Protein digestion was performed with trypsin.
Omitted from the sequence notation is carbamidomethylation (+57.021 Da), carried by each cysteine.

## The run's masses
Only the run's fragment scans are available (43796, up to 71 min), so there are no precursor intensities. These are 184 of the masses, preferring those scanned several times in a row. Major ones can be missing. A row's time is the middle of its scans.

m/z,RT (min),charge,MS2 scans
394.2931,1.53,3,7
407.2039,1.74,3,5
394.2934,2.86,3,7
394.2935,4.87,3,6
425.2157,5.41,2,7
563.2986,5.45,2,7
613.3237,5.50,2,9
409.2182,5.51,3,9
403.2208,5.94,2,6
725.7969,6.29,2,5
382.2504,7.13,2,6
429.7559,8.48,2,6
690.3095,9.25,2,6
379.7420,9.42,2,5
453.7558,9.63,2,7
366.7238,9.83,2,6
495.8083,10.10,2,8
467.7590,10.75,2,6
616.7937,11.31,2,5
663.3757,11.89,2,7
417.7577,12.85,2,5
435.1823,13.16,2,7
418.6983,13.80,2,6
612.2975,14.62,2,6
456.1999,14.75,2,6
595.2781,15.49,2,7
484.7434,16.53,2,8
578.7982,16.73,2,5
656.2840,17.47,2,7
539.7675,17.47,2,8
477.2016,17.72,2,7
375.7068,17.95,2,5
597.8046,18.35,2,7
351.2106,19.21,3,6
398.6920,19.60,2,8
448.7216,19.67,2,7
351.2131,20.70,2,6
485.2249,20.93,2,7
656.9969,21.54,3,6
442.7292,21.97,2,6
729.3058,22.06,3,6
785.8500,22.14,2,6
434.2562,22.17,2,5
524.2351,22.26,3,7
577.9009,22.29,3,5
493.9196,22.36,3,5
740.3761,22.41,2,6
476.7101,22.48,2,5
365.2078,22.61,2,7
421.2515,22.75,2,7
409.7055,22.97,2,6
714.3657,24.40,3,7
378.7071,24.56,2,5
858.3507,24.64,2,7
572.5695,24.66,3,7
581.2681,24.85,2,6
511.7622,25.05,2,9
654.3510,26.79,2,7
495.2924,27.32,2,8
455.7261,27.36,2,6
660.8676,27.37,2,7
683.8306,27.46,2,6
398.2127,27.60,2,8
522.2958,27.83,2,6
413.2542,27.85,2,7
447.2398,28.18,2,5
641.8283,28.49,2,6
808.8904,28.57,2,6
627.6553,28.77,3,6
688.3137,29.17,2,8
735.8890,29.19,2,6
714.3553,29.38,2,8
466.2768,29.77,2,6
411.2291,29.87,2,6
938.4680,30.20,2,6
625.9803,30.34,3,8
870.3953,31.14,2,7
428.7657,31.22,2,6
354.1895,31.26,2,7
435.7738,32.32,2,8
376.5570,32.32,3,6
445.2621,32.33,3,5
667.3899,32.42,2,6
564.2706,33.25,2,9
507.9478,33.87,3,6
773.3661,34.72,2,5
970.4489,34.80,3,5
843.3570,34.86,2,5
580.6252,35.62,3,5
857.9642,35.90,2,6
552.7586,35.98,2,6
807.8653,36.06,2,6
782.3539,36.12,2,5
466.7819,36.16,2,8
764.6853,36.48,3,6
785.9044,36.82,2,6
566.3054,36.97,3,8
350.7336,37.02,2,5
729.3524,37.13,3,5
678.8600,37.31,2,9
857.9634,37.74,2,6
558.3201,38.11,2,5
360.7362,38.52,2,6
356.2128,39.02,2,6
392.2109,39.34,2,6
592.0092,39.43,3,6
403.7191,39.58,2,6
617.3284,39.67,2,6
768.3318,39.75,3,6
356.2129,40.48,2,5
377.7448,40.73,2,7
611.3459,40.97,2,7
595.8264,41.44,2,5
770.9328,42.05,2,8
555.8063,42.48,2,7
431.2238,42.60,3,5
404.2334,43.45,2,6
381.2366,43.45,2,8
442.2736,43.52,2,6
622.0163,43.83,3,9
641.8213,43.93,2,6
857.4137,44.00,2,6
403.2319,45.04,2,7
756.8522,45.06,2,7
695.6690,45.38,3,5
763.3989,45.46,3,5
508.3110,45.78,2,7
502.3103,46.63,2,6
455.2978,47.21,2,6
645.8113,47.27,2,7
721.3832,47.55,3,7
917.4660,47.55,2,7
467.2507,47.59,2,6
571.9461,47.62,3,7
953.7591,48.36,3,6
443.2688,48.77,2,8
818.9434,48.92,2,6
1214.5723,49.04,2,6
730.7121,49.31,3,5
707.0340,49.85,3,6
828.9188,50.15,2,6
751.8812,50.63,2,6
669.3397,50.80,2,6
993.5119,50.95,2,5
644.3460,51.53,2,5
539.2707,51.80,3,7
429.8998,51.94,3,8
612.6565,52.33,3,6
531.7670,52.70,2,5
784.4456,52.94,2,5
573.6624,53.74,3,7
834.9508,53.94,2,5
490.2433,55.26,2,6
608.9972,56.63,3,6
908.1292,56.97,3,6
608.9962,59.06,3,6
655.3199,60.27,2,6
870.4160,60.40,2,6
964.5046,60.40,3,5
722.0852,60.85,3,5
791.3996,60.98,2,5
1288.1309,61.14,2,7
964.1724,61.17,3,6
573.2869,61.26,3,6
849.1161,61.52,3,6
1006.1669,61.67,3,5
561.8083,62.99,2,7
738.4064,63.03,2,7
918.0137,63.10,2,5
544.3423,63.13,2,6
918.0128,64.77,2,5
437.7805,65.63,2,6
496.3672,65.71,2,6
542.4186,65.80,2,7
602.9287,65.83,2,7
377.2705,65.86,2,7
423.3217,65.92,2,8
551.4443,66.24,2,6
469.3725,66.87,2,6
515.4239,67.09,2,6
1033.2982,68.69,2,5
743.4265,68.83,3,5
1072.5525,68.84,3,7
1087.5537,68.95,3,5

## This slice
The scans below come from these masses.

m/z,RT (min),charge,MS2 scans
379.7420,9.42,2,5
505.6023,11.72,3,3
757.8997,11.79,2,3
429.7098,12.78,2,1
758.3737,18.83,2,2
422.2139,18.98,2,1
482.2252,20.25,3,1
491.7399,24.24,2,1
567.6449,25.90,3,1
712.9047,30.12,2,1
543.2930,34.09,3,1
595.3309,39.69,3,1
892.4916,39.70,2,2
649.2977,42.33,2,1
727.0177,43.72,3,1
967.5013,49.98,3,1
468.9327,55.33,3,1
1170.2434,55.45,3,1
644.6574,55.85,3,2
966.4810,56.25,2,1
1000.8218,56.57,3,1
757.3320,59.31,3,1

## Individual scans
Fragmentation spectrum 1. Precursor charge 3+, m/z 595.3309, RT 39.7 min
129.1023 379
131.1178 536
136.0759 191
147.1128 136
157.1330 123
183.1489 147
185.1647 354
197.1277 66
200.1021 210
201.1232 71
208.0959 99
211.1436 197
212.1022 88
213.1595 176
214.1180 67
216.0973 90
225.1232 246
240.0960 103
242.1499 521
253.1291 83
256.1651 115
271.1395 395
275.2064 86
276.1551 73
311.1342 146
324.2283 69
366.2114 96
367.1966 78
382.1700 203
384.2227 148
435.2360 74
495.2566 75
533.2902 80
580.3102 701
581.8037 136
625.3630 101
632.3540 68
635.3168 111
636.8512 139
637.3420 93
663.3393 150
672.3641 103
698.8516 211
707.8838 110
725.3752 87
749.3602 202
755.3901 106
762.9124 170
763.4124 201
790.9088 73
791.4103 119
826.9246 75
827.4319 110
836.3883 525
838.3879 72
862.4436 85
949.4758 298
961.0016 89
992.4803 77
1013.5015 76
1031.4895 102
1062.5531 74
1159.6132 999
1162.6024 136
Best candidate: LQQAALPLLSNAECKK
ID confidence: very strong
Also possible: none in contention
Peaks accounted for: 129.1023 [y1-H2O], 147.1128 [y1], 183.1489 [internal LP-CO], 200.1021 [internal QA], 201.1232 [internal LS], 211.1436 [internal LP], 225.1232 [b2-NH3], 242.1499 [b2], 256.1651 [internal AAL], 271.1395 [internal QAA], 275.2064 [y2], 324.2283 [internal LPL], 384.2227 [internal QAAL], 435.2360 [y3], 495.2566 [b5-NH3], 580.3102 [y10++], 625.3630 [b6], 635.3168 [y5], 636.8512 [y11++], 672.3641 [y12++], 707.8838 [y13++], 749.3602 [y6], 762.9124 [y14-H2O++], 763.4124 [y14-NH3++], 827.4319 [y15-NH3++], 836.3883 [y7], 949.4758 [y8], 1062.5531 [y9], 1159.6132 [y10]

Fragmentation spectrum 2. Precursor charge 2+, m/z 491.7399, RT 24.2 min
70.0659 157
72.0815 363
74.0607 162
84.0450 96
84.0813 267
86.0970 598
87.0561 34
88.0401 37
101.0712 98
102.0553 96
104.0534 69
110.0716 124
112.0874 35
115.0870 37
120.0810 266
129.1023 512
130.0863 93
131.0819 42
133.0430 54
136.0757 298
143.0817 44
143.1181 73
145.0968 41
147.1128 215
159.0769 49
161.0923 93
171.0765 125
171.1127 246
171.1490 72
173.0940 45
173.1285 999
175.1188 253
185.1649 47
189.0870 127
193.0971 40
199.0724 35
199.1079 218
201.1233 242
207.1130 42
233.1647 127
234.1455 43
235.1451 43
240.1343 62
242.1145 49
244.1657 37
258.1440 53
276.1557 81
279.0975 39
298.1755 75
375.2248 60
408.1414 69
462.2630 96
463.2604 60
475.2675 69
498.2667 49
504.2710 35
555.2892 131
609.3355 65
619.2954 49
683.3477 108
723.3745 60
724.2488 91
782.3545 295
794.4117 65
Best candidate: TVYDEVEK
ID confidence: very strong
Also possible: none in contention
Peaks accounted for: 72.0815 [imm(V)], 74.0607 [a1], 84.0450 [imm(E-H2O)], 84.0813 [imm(K-NH3)], 88.0401 [imm(D)], 102.0553 [imm(E)], 129.1023 [y1-H2O], 130.0863 [y1-NH3], 136.0757 [imm(Y)], 147.1128 [y1], 173.1285 [a2], 201.1233 [b2], 258.1440 [y2-H2O], 276.1557 [y2], 375.2248 [y3], 408.1414 [internal YDE], 504.2710 [y4], 619.2954 [y5], 782.3545 [y6]

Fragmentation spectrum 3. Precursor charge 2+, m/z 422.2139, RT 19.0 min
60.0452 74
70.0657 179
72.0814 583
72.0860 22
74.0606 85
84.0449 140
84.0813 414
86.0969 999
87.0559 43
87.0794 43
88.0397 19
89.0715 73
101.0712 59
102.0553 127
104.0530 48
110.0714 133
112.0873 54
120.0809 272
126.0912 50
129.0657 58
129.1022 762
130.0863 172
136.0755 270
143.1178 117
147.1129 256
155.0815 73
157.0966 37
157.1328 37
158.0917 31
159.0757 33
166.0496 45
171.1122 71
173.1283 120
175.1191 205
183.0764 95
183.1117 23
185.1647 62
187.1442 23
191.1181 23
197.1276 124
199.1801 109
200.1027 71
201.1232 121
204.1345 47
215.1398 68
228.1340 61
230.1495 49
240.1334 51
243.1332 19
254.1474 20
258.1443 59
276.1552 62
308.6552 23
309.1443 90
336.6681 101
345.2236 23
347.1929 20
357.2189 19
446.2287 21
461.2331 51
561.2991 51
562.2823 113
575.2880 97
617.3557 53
Best candidate: (pyro)-QAVTNAEK
ID confidence: strong
Also possible: none in contention
Peaks accounted for: 72.0814 [imm(V)], 74.0606 [imm(T)], 84.0449 [a1], 84.0813 [imm(K-NH3)], 87.0559 [imm(N)], 101.0712 [imm(Q)], 102.0553 [imm(E)], 129.1022 [y1-H2O], 130.0863 [y1-NH3], 147.1129 [y1], 155.0815 [a2], 166.0496 [b2-NH3], 183.0764 [b2], 254.1474 [a3], 258.1443 [y2-H2O], 276.1552 [y2], 347.1929 [y3], 461.2331 [y4], 562.2823 [y5]

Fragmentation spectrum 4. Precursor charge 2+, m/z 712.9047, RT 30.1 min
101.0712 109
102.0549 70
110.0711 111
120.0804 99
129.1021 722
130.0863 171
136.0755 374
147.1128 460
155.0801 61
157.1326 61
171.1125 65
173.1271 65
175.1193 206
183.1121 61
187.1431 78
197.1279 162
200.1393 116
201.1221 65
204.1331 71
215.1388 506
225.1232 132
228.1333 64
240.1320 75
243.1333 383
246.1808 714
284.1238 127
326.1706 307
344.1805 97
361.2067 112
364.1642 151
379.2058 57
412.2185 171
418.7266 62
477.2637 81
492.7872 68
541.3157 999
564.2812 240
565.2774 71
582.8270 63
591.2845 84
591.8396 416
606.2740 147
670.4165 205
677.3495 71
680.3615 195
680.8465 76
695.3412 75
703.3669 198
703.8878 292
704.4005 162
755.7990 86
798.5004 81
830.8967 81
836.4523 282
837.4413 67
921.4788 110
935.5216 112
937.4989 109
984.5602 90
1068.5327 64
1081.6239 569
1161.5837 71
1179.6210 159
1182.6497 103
Best candidate: EITPGEKPIVDVK
ID confidence: very strong
Also possible: none in contention
Peaks accounted for: 102.0549 [a1], 129.1021 [y1-H2O], 130.0863 [y1-NH3], 147.1128 [y1], 155.0801 [internal PG], 215.1388 [a2], 225.1232 [b2-H2O], 243.1333 [b2], 246.1808 [y2], 284.1238 [internal PGE], 326.1706 [b3-H2O], 344.1805 [b3], 361.2067 [y3], 412.2185 [internal PGEK], 492.7872 [y9++], 541.3157 [y10++], 582.8270 [y11-H2O++], 591.8396 [y11++], 670.4165 [y6], 703.8878 [precursor-H2O++], 798.5004 [y7], 984.5602 [y9], 1081.6239 [y10], 1179.6210 [b11]

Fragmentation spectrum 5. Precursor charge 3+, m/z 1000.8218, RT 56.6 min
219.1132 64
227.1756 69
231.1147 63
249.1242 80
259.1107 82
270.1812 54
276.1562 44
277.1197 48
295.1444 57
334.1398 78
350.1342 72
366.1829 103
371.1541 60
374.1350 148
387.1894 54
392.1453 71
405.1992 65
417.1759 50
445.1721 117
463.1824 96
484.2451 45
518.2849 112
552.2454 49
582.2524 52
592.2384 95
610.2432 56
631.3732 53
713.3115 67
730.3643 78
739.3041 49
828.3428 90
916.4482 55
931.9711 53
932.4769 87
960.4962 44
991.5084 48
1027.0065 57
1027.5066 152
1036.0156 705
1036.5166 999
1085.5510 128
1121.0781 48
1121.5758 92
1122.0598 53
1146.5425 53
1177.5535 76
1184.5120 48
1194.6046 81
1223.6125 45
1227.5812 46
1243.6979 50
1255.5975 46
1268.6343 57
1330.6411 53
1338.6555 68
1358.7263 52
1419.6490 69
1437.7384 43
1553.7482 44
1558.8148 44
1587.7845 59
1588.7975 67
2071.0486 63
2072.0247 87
Best candidate: EFDAFFAVPGSEINDDNEIQKIIEEK selected as M+3
ID confidence: very strong
Also possible: none in contention
Peaks accounted for: 219.1132 [internal AF], 227.1756 [internal II], 249.1242 [a2], 259.1107 [b2-H2O], 276.1562 [y2], 277.1197 [b2], 295.1444 [internal FF], 334.1398 [internal FDA], 366.1829 [internal AFF], 374.1350 [b3-H2O], 387.1894 [y3-H2O], 392.1453 [b3], 405.1992 [y3], 445.1721 [b4-H2O], 463.1824 [b4], 484.2451 [internal PGSEI], 518.2849 [y4], 592.2384 [b5-H2O], 610.2432 [b5], 631.3732 [y5], 739.3041 [b6-H2O], 828.3428 [b7], 1027.0065 [y18-H2O++], 1027.5066 [y18-NH3++], 1036.0156 [y18++], 1036.5166 [y18++ M+1], 1085.5510 [y19++], 1121.0781 [y20++], 1121.5758 [y20++ M+1], 1194.6046 [y21++], 1243.6979 [y10], 1358.7263 [y11], 1587.7845 [y13], 1588.7975 [y13 M+1], 2071.0486 [y18]

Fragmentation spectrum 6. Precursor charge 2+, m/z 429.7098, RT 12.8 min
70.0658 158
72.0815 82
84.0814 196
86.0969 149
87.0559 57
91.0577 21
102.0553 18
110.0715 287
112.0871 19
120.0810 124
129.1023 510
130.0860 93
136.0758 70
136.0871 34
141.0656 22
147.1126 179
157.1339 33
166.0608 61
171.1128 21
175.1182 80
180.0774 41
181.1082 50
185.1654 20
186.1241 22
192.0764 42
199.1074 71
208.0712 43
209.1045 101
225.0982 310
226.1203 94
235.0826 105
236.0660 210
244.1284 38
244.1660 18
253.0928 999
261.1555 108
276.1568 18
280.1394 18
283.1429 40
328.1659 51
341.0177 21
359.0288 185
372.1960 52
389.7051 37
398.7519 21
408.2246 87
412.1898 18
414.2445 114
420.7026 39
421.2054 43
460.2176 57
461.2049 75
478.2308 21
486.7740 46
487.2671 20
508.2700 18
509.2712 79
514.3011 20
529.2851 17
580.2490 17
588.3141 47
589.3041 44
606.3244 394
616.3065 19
Best candidate: DHPTFNK
ID confidence: very strong
Also possible: none in contention
Peaks accounted for: 70.0658 [imm(P)], 84.0814 [imm(K-NH3)], 87.0559 [imm(N)], 110.0715 [imm(H)], 120.0810 [imm(F)], 129.1023 [y1-H2O], 130.0860 [y1-NH3], 147.1126 [y1], 171.1128 [internal PT-CO], 199.1074 [internal PT], 225.0982 [a2], 235.0826 [b2-H2O], 244.1284 [y2-NH3], 253.0928 [b2], 261.1555 [y2], 372.1960 [y6++], 408.2246 [y3], 420.7026 [precursor-H2O++], 460.2176 [internal PTFN], 509.2712 [y4], 580.2490 [b5-H2O], 588.3141 [y5-H2O], 606.3244 [y5]

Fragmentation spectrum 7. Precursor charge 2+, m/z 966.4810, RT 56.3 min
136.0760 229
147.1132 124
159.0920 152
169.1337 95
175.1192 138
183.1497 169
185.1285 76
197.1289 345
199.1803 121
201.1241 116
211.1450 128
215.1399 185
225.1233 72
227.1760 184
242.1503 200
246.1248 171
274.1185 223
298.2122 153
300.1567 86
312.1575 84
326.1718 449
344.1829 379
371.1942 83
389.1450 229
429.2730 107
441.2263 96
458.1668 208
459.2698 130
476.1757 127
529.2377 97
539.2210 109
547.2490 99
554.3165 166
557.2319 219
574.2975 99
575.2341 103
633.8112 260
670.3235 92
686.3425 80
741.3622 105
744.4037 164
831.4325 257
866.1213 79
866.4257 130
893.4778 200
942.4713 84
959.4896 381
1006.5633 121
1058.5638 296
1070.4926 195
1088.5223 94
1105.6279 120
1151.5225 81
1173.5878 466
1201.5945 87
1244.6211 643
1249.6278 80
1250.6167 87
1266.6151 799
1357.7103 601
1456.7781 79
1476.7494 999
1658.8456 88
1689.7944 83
Best candidate: SWDSVLADVQSGIDRVNA
ID confidence: very strong
Also possible: none in contention
Peaks accounted for: 159.0920 [imm(W)], 246.1248 [a2], 274.1185 [b2], 300.1567 [internal LAD], 389.1450 [b3], 458.1668 [b4-H2O], 459.2698 [y4], 476.1757 [b4], 557.2319 [b5-H2O], 574.2975 [y5], 670.3235 [b6-H2O], 741.3622 [b7-H2O], 744.4037 [y7], 831.4325 [y8], 942.4713 [y9-NH3], 959.4896 [y9], 1058.5638 [y10], 1173.5878 [y11], 1244.6211 [y12], 1357.7103 [y13], 1456.7781 [y14], 1658.8456 [y16]

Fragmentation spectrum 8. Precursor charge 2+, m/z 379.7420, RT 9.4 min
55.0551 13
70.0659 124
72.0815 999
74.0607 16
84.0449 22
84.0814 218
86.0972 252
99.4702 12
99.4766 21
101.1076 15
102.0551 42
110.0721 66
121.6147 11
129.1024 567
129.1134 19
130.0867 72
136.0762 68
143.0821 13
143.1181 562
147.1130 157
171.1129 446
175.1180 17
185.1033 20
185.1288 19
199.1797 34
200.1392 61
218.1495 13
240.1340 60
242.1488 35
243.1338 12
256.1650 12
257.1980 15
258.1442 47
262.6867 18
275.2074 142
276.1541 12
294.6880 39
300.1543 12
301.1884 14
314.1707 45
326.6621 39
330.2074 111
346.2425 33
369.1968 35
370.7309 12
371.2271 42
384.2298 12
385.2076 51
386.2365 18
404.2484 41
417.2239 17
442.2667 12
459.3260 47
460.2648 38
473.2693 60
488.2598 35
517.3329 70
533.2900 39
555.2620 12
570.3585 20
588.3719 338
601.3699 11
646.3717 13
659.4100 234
Best candidate: VAALKEK
ID confidence: strong
Also possible: none in contention
Peaks accounted for: 72.0815 [imm(V)], 84.0449 [imm(E-H2O)], 84.0814 [imm(K-NH3)], 86.0972 [imm(L/I)], 101.1076 [imm(K)], 102.0551 [imm(E)], 129.1024 [y1-H2O], 130.0867 [y1-NH3], 143.0821 [internal AA], 143.1181 [a2], 147.1130 [y1], 171.1129 [b2], 185.1288 [internal AL], 242.1488 [b3], 256.1650 [internal AAL], 258.1442 [y2-H2O], 276.1541 [y2], 294.6880 [y5++], 330.2074 [y6++], 370.7309 [precursor-H2O++], 371.2271 [precursor-NH3++], 386.2365 [y3-H2O], 404.2484 [y3], 442.2667 [internal ALKE], 517.3329 [y4], 570.3585 [y5-H2O], 588.3719 [y5], 659.4100 [y6]

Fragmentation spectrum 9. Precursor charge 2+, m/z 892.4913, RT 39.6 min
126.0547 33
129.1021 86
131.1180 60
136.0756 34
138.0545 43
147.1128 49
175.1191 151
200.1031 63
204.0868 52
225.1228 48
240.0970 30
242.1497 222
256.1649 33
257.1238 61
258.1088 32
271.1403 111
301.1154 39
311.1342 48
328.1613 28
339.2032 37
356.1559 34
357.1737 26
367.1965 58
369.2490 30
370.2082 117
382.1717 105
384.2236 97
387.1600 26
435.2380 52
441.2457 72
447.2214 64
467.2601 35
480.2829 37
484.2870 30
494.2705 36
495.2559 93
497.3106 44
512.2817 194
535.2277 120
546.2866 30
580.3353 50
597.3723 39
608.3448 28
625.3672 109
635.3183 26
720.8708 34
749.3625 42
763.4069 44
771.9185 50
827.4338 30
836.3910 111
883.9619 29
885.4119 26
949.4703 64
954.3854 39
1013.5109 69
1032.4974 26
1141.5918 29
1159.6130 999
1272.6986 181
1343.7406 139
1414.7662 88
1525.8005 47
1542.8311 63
Same neutral mass as scan 1, in a different charge state and at about the same time. Recurring here: scan 1's b6, y1, y3, y5, y6, y7, y8 and y10.
Best candidate: LQQAALPLLSNAECKK
ID confidence: very strong
Also possible: none in contention
Peaks accounted for: 129.1021 [y1-H2O], 147.1128 [y1], 200.1031 [internal QA], 225.1228 [b2-NH3], 242.1497 [b2], 256.1649 [internal AAL], 257.1238 [internal QQ], 271.1403 [internal QAA], 328.1613 [internal QQA], 370.2082 [b3], 384.2236 [internal QAAL], 435.2380 [y3], 441.2457 [b4], 484.2870 [a5], 494.2705 [b5-H2O], 495.2559 [b5-NH3], 512.2817 [b5], 597.3723 [a6], 608.3448 [b6-NH3], 625.3672 [b6], 635.3183 [y5], 749.3625 [y6], 763.4069 [y14-NH3++], 771.9185 [y14++], 827.4338 [y15-NH3++], 836.3910 [y7], 949.4703 [y8], 1159.6130 [y10], 1272.6986 [y11], 1343.7406 [y12], 1414.7662 [y13], 1525.8005 [y14-NH3], 1542.8311 [y14]

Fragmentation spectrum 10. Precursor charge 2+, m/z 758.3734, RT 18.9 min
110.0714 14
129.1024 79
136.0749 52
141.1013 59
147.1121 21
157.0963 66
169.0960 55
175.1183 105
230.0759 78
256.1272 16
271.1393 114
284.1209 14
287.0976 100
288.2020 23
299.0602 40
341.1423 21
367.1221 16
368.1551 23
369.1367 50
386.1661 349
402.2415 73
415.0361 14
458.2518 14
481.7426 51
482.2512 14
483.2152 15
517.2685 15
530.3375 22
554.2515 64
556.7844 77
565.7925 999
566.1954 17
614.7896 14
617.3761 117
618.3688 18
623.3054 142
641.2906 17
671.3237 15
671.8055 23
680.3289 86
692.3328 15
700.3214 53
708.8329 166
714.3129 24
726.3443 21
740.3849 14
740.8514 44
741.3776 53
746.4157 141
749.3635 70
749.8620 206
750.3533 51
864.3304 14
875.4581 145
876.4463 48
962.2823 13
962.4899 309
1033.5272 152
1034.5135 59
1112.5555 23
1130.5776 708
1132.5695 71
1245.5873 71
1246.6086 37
Best candidate: VGNDPASEESKNLR
ID confidence: very strong
Also possible: none in contention
Peaks accounted for: 129.1024 [a2], 141.1013 [internal PA-CO], 157.0963 [b2], 169.0960 [internal PA], 175.1183 [y1], 230.0759 [internal ND], 256.1272 [internal PAS], 271.1393 [b3], 284.1209 [internal DPA], 287.0976 [internal GND], 288.2020 [y2], 368.1551 [b4-H2O], 369.1367 [b4-NH3], 386.1661 [b4], 402.2415 [y3], 481.7426 [y8++], 483.2152 [b5], 517.2685 [y9++], 530.3375 [y4], 554.2515 [b6], 556.7844 [y10-H2O++], 565.7925 [y10++], 614.7896 [y11-NH3++], 617.3761 [y5], 623.3054 [y11++], 641.2906 [b7], 671.3237 [b13++], 671.8055 [y12-NH3++], 680.3289 [y12++], 700.3214 [y13-NH3++], 708.8329 [y13++], 746.4157 [y6], 749.3635 [precursor-H2O++], 749.8620 [precursor-NH3++], 875.4581 [y7], 962.4899 [y8], 1033.5272 [y9], 1112.5555 [y10-H2O], 1130.5776 [y10], 1245.5873 [y11]

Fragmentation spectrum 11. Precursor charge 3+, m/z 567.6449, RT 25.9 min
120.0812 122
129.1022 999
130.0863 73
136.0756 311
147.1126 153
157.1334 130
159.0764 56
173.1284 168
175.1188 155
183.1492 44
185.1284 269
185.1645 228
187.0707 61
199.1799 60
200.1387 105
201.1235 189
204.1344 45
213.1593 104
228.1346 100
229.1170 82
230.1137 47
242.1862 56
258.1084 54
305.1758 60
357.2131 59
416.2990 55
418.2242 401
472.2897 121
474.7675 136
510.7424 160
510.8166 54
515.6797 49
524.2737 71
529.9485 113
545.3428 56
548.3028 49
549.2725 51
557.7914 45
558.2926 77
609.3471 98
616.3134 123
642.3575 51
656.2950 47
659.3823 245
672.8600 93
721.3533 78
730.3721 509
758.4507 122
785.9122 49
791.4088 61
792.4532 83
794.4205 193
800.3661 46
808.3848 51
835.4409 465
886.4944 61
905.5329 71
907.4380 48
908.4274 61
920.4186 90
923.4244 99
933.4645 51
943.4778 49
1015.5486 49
Best candidate: no peptide assigned

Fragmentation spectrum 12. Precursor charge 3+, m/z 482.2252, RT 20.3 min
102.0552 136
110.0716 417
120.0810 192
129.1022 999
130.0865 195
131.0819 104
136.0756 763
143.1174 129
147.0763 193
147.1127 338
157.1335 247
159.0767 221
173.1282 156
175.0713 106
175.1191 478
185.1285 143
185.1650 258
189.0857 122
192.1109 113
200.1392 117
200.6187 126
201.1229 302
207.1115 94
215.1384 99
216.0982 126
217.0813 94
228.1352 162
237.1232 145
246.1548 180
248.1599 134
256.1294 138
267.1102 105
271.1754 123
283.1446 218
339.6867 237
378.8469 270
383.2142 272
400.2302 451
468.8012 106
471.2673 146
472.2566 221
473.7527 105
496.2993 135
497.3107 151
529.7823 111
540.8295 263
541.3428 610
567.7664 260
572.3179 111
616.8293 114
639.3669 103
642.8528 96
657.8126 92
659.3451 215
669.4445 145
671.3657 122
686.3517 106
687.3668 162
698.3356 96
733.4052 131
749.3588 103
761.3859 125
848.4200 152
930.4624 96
Best candidate: YFHEDQELHAR
ID confidence: very strong
Also possible: none in contention
Peaks accounted for: 102.0552 [imm(E)], 110.0716 [imm(H)], 120.0810 [imm(F)], 136.0756 [imm(Y)], 175.1191 [y1], 192.1109 [y3++], 246.1548 [y2], 283.1446 [a2], 378.8469 [y9+++], 383.2142 [y3], 496.2993 [y4], 567.7664 [y9++]

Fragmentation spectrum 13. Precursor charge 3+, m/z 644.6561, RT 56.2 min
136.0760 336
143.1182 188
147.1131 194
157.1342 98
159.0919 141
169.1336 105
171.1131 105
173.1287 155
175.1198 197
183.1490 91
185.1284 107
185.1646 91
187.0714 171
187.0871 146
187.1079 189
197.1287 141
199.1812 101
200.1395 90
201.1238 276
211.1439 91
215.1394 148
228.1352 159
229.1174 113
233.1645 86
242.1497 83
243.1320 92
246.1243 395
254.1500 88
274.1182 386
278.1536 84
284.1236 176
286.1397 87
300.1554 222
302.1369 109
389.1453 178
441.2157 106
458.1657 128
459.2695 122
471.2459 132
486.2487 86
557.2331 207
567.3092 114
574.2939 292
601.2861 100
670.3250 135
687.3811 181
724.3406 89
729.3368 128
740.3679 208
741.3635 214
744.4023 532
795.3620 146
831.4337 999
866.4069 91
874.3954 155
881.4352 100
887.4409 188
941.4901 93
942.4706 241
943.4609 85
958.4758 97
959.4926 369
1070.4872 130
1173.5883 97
Same neutral mass as scan 7, in a different charge state and at about the same time. Recurring here: that scan's b2, b3, y4, y5, y7, y8, y9 and y11.
Best candidate: SWDSVLADVQSGIDRVNA
ID confidence: very strong
Also possible: none in contention
Peaks accounted for: 143.1182 [internal GI-CO], 157.1342 [internal LA-CO], 159.0919 [imm(W)], 171.1131 [internal GI], 185.1284 [internal LA], 187.0714 [y2-NH3], 187.1079 [internal SV], 200.1395 [internal VQ-CO], 201.1238 [internal ID-CO], 228.1352 [internal VQ], 229.1174 [internal ID], 246.1243 [a2], 274.1182 [b2], 284.1236 [internal DSV-H2O], 286.1397 [y3-NH3], 300.1554 [internal LAD], 302.1369 [internal DSV], 389.1453 [b3], 458.1657 [b4-H2O], 459.2695 [y4], 471.2459 [y9-H2O++], 557.2331 [b5-H2O], 574.2939 [y5], 670.3250 [b6-H2O], 687.3811 [y6], 741.3635 [b7-H2O], 744.4023 [y7], 831.4337 [y8], 874.3954 [b8], 941.4901 [y9-H2O], 942.4706 [y9-NH3], 959.4926 [y9], 1173.5883 [y11]

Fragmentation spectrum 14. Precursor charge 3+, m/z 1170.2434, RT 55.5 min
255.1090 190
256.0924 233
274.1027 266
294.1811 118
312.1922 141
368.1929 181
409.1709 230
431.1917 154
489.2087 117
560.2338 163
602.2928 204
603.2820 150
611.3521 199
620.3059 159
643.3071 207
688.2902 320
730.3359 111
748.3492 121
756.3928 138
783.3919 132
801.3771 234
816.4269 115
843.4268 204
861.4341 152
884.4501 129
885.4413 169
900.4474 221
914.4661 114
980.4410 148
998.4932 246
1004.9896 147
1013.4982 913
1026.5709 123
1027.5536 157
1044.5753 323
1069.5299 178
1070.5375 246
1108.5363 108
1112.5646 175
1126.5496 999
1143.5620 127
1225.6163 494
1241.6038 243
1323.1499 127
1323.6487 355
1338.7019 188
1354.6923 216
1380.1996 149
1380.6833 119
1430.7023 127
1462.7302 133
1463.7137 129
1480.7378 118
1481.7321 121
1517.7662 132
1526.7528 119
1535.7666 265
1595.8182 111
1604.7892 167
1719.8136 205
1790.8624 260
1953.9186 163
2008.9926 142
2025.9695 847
Best candidate: GTDYPLTLGSN(deam)TFIPGFEEQLVGANTGDHVEVK selected as M+2
ID confidence: moderate
Also possible: GTDYPLTLGSNTFIPGFEEQLVGANTGDHVEVK selected as M+3 (very weak)
Fragments explained for the leading candidate: 256.0924 [b3-H2O], 274.1027 [b3], 294.1811 [internal PLT-H2O], 312.1922 [internal PLT], 431.1917 [internal PGFE], 560.2338 [internal PGFEE], 611.3521 [y5], 688.2902 [internal PGFEEQ], 730.3359 [b7-H2O], 748.3492 [b7], 783.3919 [y7], 843.4268 [b8-H2O], 861.4341 [b8], 884.4501 [y8], 900.4474 [b9-H2O], 998.4932 [y9], 1004.9896 [y19-NH3++], 1013.4982 [y19++], 1069.5299 [y10], 1070.5375 [y10 M+1], 1108.5363 [y11-H2O], 1126.5496 [y11], 1143.5620 [y21++], 1225.6163 [y12], 1323.6487 [y25++], 1338.7019 [y13], 1380.1996 [y26++], 1430.7023 [y27++], 1463.7137 [b14-H2O], 1481.7321 [b14], 1526.7528 [y29-H2O++], 1535.7666 [y29++], 1595.8182 [y15], 2008.9926 [y19-NH3], 2025.9695 [y19]

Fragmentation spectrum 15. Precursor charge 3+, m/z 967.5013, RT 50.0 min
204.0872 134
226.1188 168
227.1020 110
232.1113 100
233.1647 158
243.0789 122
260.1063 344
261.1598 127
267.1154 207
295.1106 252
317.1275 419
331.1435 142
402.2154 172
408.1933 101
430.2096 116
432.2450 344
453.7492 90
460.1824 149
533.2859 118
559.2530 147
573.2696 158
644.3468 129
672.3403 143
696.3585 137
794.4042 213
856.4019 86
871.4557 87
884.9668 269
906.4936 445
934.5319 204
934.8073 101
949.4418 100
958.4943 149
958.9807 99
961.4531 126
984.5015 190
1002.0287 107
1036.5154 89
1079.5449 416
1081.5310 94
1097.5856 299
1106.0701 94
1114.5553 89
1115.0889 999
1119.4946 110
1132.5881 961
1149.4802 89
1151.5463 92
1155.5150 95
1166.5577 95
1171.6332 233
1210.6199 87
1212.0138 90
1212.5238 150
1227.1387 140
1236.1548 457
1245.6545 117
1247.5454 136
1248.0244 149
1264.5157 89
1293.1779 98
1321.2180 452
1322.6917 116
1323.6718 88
Best candidate: VCGIELPEGLKESDKLPEPIYTPSTK
ID confidence: strong
Also possible: none in contention
Peaks accounted for: 227.1020 [internal PE], 232.1113 [a2], 260.1063 [b2], 317.1275 [b3], 331.1435 [internal CGI], 402.2154 [a4], 430.2096 [b4], 432.2450 [y4], 453.7492 [y8++], 460.1824 [internal CGIE], 533.2859 [y5], 559.2530 [b5], 644.3468 [a6], 672.3403 [b6], 696.3585 [y6], 884.9668 [b16++], 906.4936 [y8], 1002.0287 [y18++], 1106.0701 [y20-H2O++], 1115.0889 [y20++], 1132.5881 [y10], 1171.6332 [y21++], 1227.1387 [y22-H2O++], 1236.1548 [y22++], 1245.6545 [y11], 1321.2180 [y24++]

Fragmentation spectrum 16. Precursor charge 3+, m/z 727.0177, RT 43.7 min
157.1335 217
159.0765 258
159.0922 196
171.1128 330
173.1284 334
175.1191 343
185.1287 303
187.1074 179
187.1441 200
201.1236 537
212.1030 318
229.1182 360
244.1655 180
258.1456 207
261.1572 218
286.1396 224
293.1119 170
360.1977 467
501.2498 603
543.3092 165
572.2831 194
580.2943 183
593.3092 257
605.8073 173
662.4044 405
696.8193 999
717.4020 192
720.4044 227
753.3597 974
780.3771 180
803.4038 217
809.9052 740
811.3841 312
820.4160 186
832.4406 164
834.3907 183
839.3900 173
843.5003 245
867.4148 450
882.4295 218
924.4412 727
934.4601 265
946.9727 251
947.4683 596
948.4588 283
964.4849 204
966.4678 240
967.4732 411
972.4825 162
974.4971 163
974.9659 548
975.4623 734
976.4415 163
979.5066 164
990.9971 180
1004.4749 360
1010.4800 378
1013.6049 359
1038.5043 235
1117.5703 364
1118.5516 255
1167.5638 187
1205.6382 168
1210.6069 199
Best candidate: GIDEM(ox)EEKLGLDDSQIIEK selected as M+1
ID confidence: strong
Also possible: none in contention
Peaks accounted for: 171.1128 [b2], 258.1456 [a3], 286.1396 [b3], 832.4406 [y7], 947.4683 [y8], 1004.4749 [y17++], 1117.5703 [y10]

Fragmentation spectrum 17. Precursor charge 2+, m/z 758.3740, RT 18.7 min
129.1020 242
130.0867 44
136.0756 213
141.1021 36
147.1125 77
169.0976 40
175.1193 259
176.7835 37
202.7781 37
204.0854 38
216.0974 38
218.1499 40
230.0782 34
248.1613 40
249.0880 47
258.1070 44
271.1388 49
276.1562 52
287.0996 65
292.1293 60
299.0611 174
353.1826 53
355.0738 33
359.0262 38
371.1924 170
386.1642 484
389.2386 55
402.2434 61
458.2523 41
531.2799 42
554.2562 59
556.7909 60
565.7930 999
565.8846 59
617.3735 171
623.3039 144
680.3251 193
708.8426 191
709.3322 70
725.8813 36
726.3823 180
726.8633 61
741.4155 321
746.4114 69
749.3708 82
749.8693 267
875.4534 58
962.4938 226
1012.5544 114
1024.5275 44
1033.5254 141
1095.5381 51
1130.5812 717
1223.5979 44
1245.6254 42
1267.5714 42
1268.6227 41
The same precursor as scan 10 and at about the same time. Shared peaks include scan 10's y7, y8, y9, y10, y10++, y11++, y12++ and y13++.
Best candidate: VGNDPASEESKNLR
ID confidence: very strong
Also possible: none in contention
Peaks accounted for: 129.1020 [a2], 141.1021 [internal PA-CO], 169.0976 [internal PA], 175.1193 [y1], 230.0782 [internal ND], 271.1388 [b3], 287.0996 [internal GND], 386.1642 [b4], 402.2434 [y3], 554.2562 [b6], 556.7909 [y10-H2O++], 565.7930 [y10++], 617.3735 [y5], 623.3039 [y11++], 680.3251 [y12++], 708.8426 [y13++], 746.4114 [y6], 749.3708 [precursor-H2O++], 749.8693 [precursor-NH3++], 875.4534 [y7], 962.4938 [y8], 1033.5254 [y9], 1130.5812 [y10], 1245.6254 [y11]

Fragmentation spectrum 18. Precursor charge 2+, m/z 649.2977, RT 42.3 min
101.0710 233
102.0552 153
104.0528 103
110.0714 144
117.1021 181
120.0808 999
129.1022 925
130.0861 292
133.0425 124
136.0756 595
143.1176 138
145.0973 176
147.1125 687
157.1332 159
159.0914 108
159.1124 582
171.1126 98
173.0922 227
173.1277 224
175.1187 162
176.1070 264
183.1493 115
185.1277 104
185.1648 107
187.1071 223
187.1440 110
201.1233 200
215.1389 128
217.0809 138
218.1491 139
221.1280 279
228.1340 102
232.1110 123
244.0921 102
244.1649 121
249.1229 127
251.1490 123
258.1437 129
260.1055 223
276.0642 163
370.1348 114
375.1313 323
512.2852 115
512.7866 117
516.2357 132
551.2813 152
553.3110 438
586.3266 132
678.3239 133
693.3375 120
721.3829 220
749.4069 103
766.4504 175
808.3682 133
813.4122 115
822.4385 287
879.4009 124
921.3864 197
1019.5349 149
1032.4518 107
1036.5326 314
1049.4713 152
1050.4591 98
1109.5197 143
Best candidate: FTQDQWDMVK
ID confidence: strong
Also possible: none in contention
Peaks accounted for: 101.0710 [imm(Q)], 104.0528 [imm(M)], 120.0808 [imm(F)], 129.1022 [y1-H2O], 130.0861 [y1-NH3], 147.1125 [y1], 159.0914 [imm(W)], 221.1280 [a2], 249.1229 [b2], 516.2357 [y8-H2O++], 678.3239 [y5], 1032.4518 [y8-NH3], 1049.4713 [y8]

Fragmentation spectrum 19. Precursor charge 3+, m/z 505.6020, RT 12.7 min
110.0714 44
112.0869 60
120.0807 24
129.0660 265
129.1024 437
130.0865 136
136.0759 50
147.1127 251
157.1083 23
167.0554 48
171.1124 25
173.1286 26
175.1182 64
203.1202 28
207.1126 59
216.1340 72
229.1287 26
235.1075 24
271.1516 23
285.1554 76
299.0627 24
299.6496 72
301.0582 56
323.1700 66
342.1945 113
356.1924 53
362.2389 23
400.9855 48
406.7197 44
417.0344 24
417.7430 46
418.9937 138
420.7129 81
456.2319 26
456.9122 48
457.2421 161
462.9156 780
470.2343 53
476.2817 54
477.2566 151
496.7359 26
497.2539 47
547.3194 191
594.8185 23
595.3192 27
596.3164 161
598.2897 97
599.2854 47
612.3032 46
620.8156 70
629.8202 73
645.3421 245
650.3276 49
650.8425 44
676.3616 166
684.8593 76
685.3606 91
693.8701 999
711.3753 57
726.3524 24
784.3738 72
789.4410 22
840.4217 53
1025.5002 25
Best candidate: GAPTRDQLEANSKK
ID confidence: very strong
Also possible: none in contention
Peaks accounted for: 112.0869 [imm(R-NH3)], 129.0660 [b2], 129.1024 [y1-H2O], 130.0865 [y1-NH3], 147.1127 [y1], 216.1340 [internal SK], 299.6496 [b6++], 362.2389 [y3], 462.9156 [y12+++], 470.2343 [internal PTRD], 476.2817 [y4], 547.3194 [y5], 594.8185 [y10++], 595.3192 [y10++ M+1], 598.2897 [b6], 645.3421 [y11++], 676.3616 [y6], 685.3606 [y12-NH3++], 693.8701 [y12++], 711.3753 [internal PTRDQL], 726.3524 [b7], 789.4410 [y7]

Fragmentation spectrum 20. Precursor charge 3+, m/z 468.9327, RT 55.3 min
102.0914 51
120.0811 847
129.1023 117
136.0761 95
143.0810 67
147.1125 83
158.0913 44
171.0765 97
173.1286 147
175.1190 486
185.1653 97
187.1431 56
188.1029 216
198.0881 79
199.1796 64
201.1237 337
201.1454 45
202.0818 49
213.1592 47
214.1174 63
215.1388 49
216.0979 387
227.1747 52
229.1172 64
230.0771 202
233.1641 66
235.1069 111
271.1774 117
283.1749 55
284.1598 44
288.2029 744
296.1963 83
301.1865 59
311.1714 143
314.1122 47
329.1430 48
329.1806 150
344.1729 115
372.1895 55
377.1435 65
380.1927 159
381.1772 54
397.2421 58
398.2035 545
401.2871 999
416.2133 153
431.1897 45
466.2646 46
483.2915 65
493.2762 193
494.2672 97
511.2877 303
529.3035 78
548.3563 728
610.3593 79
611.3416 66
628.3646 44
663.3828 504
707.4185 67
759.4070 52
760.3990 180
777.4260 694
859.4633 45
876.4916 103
Best candidate: NTLSLVNDFIIR
ID confidence: very strong
Also possible: none in contention
Peaks accounted for: 120.0811 [imm(F)], 158.0913 [y1-NH3], 173.1286 [internal LS-CO], 175.1190 [y1], 185.1653 [internal LV-CO], 187.1431 [internal TL-CO], 188.1029 [a2], 198.0881 [b2-H2O], 199.1796 [internal II-CO], 201.1237 [internal LS], 201.1454 [y3++], 202.0818 [internal ND-CO], 213.1592 [internal LV], 214.1174 [internal VN], 215.1388 [internal TL], 216.0979 [b2], 227.1747 [internal II], 230.0771 [internal ND], 271.1774 [y2-NH3], 288.2029 [y2], 301.1865 [a3], 311.1714 [b3-H2O], 329.1430 [internal VND], 329.1806 [b3], 377.1435 [internal NDF], 398.2035 [b4-H2O], 401.2871 [y3], 416.2133 [b4], 511.2877 [b5-H2O], 529.3035 [b5], 548.3563 [y4], 610.3593 [b6-H2O], 611.3416 [b6-NH3], 628.3646 [b6], 663.3828 [y5], 759.4070 [y6-H2O], 760.3990 [y6-NH3], 777.4260 [y6], 859.4633 [y7-NH3], 876.4916 [y7]

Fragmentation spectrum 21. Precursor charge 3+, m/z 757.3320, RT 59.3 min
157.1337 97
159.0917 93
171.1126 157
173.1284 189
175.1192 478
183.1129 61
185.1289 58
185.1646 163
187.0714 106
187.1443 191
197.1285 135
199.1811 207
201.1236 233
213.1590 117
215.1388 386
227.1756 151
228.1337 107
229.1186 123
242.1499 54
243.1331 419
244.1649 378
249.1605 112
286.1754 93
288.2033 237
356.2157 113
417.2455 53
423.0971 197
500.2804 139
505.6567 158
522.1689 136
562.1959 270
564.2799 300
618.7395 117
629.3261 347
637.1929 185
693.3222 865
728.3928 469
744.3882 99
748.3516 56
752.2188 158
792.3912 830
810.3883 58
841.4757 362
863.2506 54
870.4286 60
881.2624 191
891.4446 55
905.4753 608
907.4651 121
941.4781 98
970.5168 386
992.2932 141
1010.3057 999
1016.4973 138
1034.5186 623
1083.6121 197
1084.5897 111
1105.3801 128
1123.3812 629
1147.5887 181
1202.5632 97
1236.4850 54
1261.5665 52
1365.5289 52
Best candidate: CDM(ox)VDDEELLELVEM(ox)EIR
ID confidence: very strong
Also possible: none in contention
Peaks accounted for: 175.1192 [y1], 185.1646 [internal LV-CO], 199.1811 [internal LL-CO], 201.1236 [internal VE-CO], 213.1590 [internal LV], 215.1388 [internal EL-CO], 227.1756 [internal LL], 229.1186 [internal VE], 243.1331 [internal EL], 288.2033 [y2], 356.2157 [internal ELL], 417.2455 [y3], 423.0971 [b3], 500.2804 [y4-CH4SO], 522.1689 [b4], 564.2799 [y4], 629.3261 [y5-CH4SO], 637.1929 [b5], 693.3222 [y5], 728.3928 [y6-CH4SO], 752.2188 [b6], 792.3912 [y6], 841.4757 [y7-CH4SO], 863.2506 [b7-H2O], 881.2624 [b7], 905.4753 [y7], 970.5168 [y8-CH4SO], 992.2932 [b8-H2O], 1010.3057 [b8], 1016.4973 [y8-H2O], 1034.5186 [y8], 1105.3801 [b9-H2O], 1123.3812 [b9], 1147.5887 [y9], 1236.4850 [b10], 1365.5289 [b11]

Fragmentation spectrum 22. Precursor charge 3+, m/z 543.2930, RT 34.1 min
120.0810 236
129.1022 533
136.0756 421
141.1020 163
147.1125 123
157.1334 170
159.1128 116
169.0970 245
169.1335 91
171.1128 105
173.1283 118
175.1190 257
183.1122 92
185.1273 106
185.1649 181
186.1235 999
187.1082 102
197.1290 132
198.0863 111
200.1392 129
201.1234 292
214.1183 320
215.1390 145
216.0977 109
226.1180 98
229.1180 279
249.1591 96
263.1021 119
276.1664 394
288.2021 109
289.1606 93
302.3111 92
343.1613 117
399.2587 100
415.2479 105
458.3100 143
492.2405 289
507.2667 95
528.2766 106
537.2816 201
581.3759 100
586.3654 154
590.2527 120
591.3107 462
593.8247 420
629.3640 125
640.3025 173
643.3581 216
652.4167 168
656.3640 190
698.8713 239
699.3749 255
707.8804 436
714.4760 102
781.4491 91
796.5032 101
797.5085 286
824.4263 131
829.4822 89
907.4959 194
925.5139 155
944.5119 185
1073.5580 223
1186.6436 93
Best candidate: NVEVIEDDKQGIIR
ID confidence: very strong
Also possible: none in contention
Peaks accounted for: 175.1190 [y1], 186.1235 [a2], 214.1183 [b2], 288.2021 [y2], 343.1613 [b3], 415.2479 [y7++], 458.3100 [y4], 528.2766 [y9-H2O++], 537.2816 [y9++], 586.3654 [y5], 593.8247 [y10++], 643.3581 [y11++], 698.8713 [y12-H2O++], 699.3749 [y12-H2O++ M+1], 707.8804 [y12++], 829.4822 [y7], 944.5119 [y8], 1073.5580 [y9], 1186.6436 [y10]

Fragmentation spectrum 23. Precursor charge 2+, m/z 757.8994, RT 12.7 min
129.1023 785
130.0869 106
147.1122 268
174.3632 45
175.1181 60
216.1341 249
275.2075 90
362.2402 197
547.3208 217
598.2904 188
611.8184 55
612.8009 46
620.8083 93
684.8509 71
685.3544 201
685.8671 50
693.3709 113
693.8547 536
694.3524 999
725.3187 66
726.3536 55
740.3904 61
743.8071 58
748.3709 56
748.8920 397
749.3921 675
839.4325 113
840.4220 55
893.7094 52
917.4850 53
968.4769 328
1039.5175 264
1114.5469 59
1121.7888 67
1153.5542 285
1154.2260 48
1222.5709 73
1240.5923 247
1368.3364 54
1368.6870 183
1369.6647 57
The same neutral mass as scan 19, in a different charge state and at about the same time. Recurring here: scan 19's b6, b7, y1, y3 and y5.
Best candidate: GAPTRDQLEANSKK
ID confidence: very strong
Also possible: none in contention
Peaks accounted for: 129.1023 [y1-H2O], 130.0869 [y1-NH3], 147.1122 [y1], 216.1341 [internal SK], 275.2075 [y2], 362.2402 [y3], 547.3208 [y5], 598.2904 [b6], 620.8083 [b12++], 684.8509 [b13++], 685.3544 [y12-NH3++], 726.3536 [b7], 748.8920 [precursor-H2O++], 749.3921 [precursor-NH3++], 839.4325 [b8], 968.4769 [b9], 1039.5175 [b10], 1153.5542 [b11], 1222.5709 [b12-H2O], 1240.5923 [b12], 1368.6870 [b13]

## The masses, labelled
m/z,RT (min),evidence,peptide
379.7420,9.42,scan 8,VAALKEK
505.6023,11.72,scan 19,GAPTRDQLEANSKK
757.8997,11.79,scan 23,GAPTRDQLEANSKK
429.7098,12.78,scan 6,DHPTFNK
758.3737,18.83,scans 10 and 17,VGNDPASEESKNLR
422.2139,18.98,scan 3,(pyro)-QAVTNAEK
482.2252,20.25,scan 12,YFHEDQELHAR
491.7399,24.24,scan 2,TVYDEVEK
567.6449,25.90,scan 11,not assigned
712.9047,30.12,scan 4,EITPGEKPIVDVK
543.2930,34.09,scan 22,NVEVIEDDKQGIIR
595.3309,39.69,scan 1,LQQAALPLLSNAECKK
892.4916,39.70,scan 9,LQQAALPLLSNAECKK
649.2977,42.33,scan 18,FTQDQWDMVK
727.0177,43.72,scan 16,GIDEM(ox)EEKLGLDDSQIIEK selected as M+1
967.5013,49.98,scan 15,VCGIELPEGLKESDKLPEPIYTPSTK
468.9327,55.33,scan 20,NTLSLVNDFIIR
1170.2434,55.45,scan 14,GTDYPLTLGSN(deam)TFIPGFEEQLVGANTGDHVEVK selected as M+2 (uncertain)
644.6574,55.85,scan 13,SWDSVLADVQSGIDRVNA
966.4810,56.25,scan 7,SWDSVLADVQSGIDRVNA
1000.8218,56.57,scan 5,EFDAFFAVPGSEINDDNEIQKIIEEK selected as M+3
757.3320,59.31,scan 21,CDM(ox)VDDEELLELVEM(ox)EIR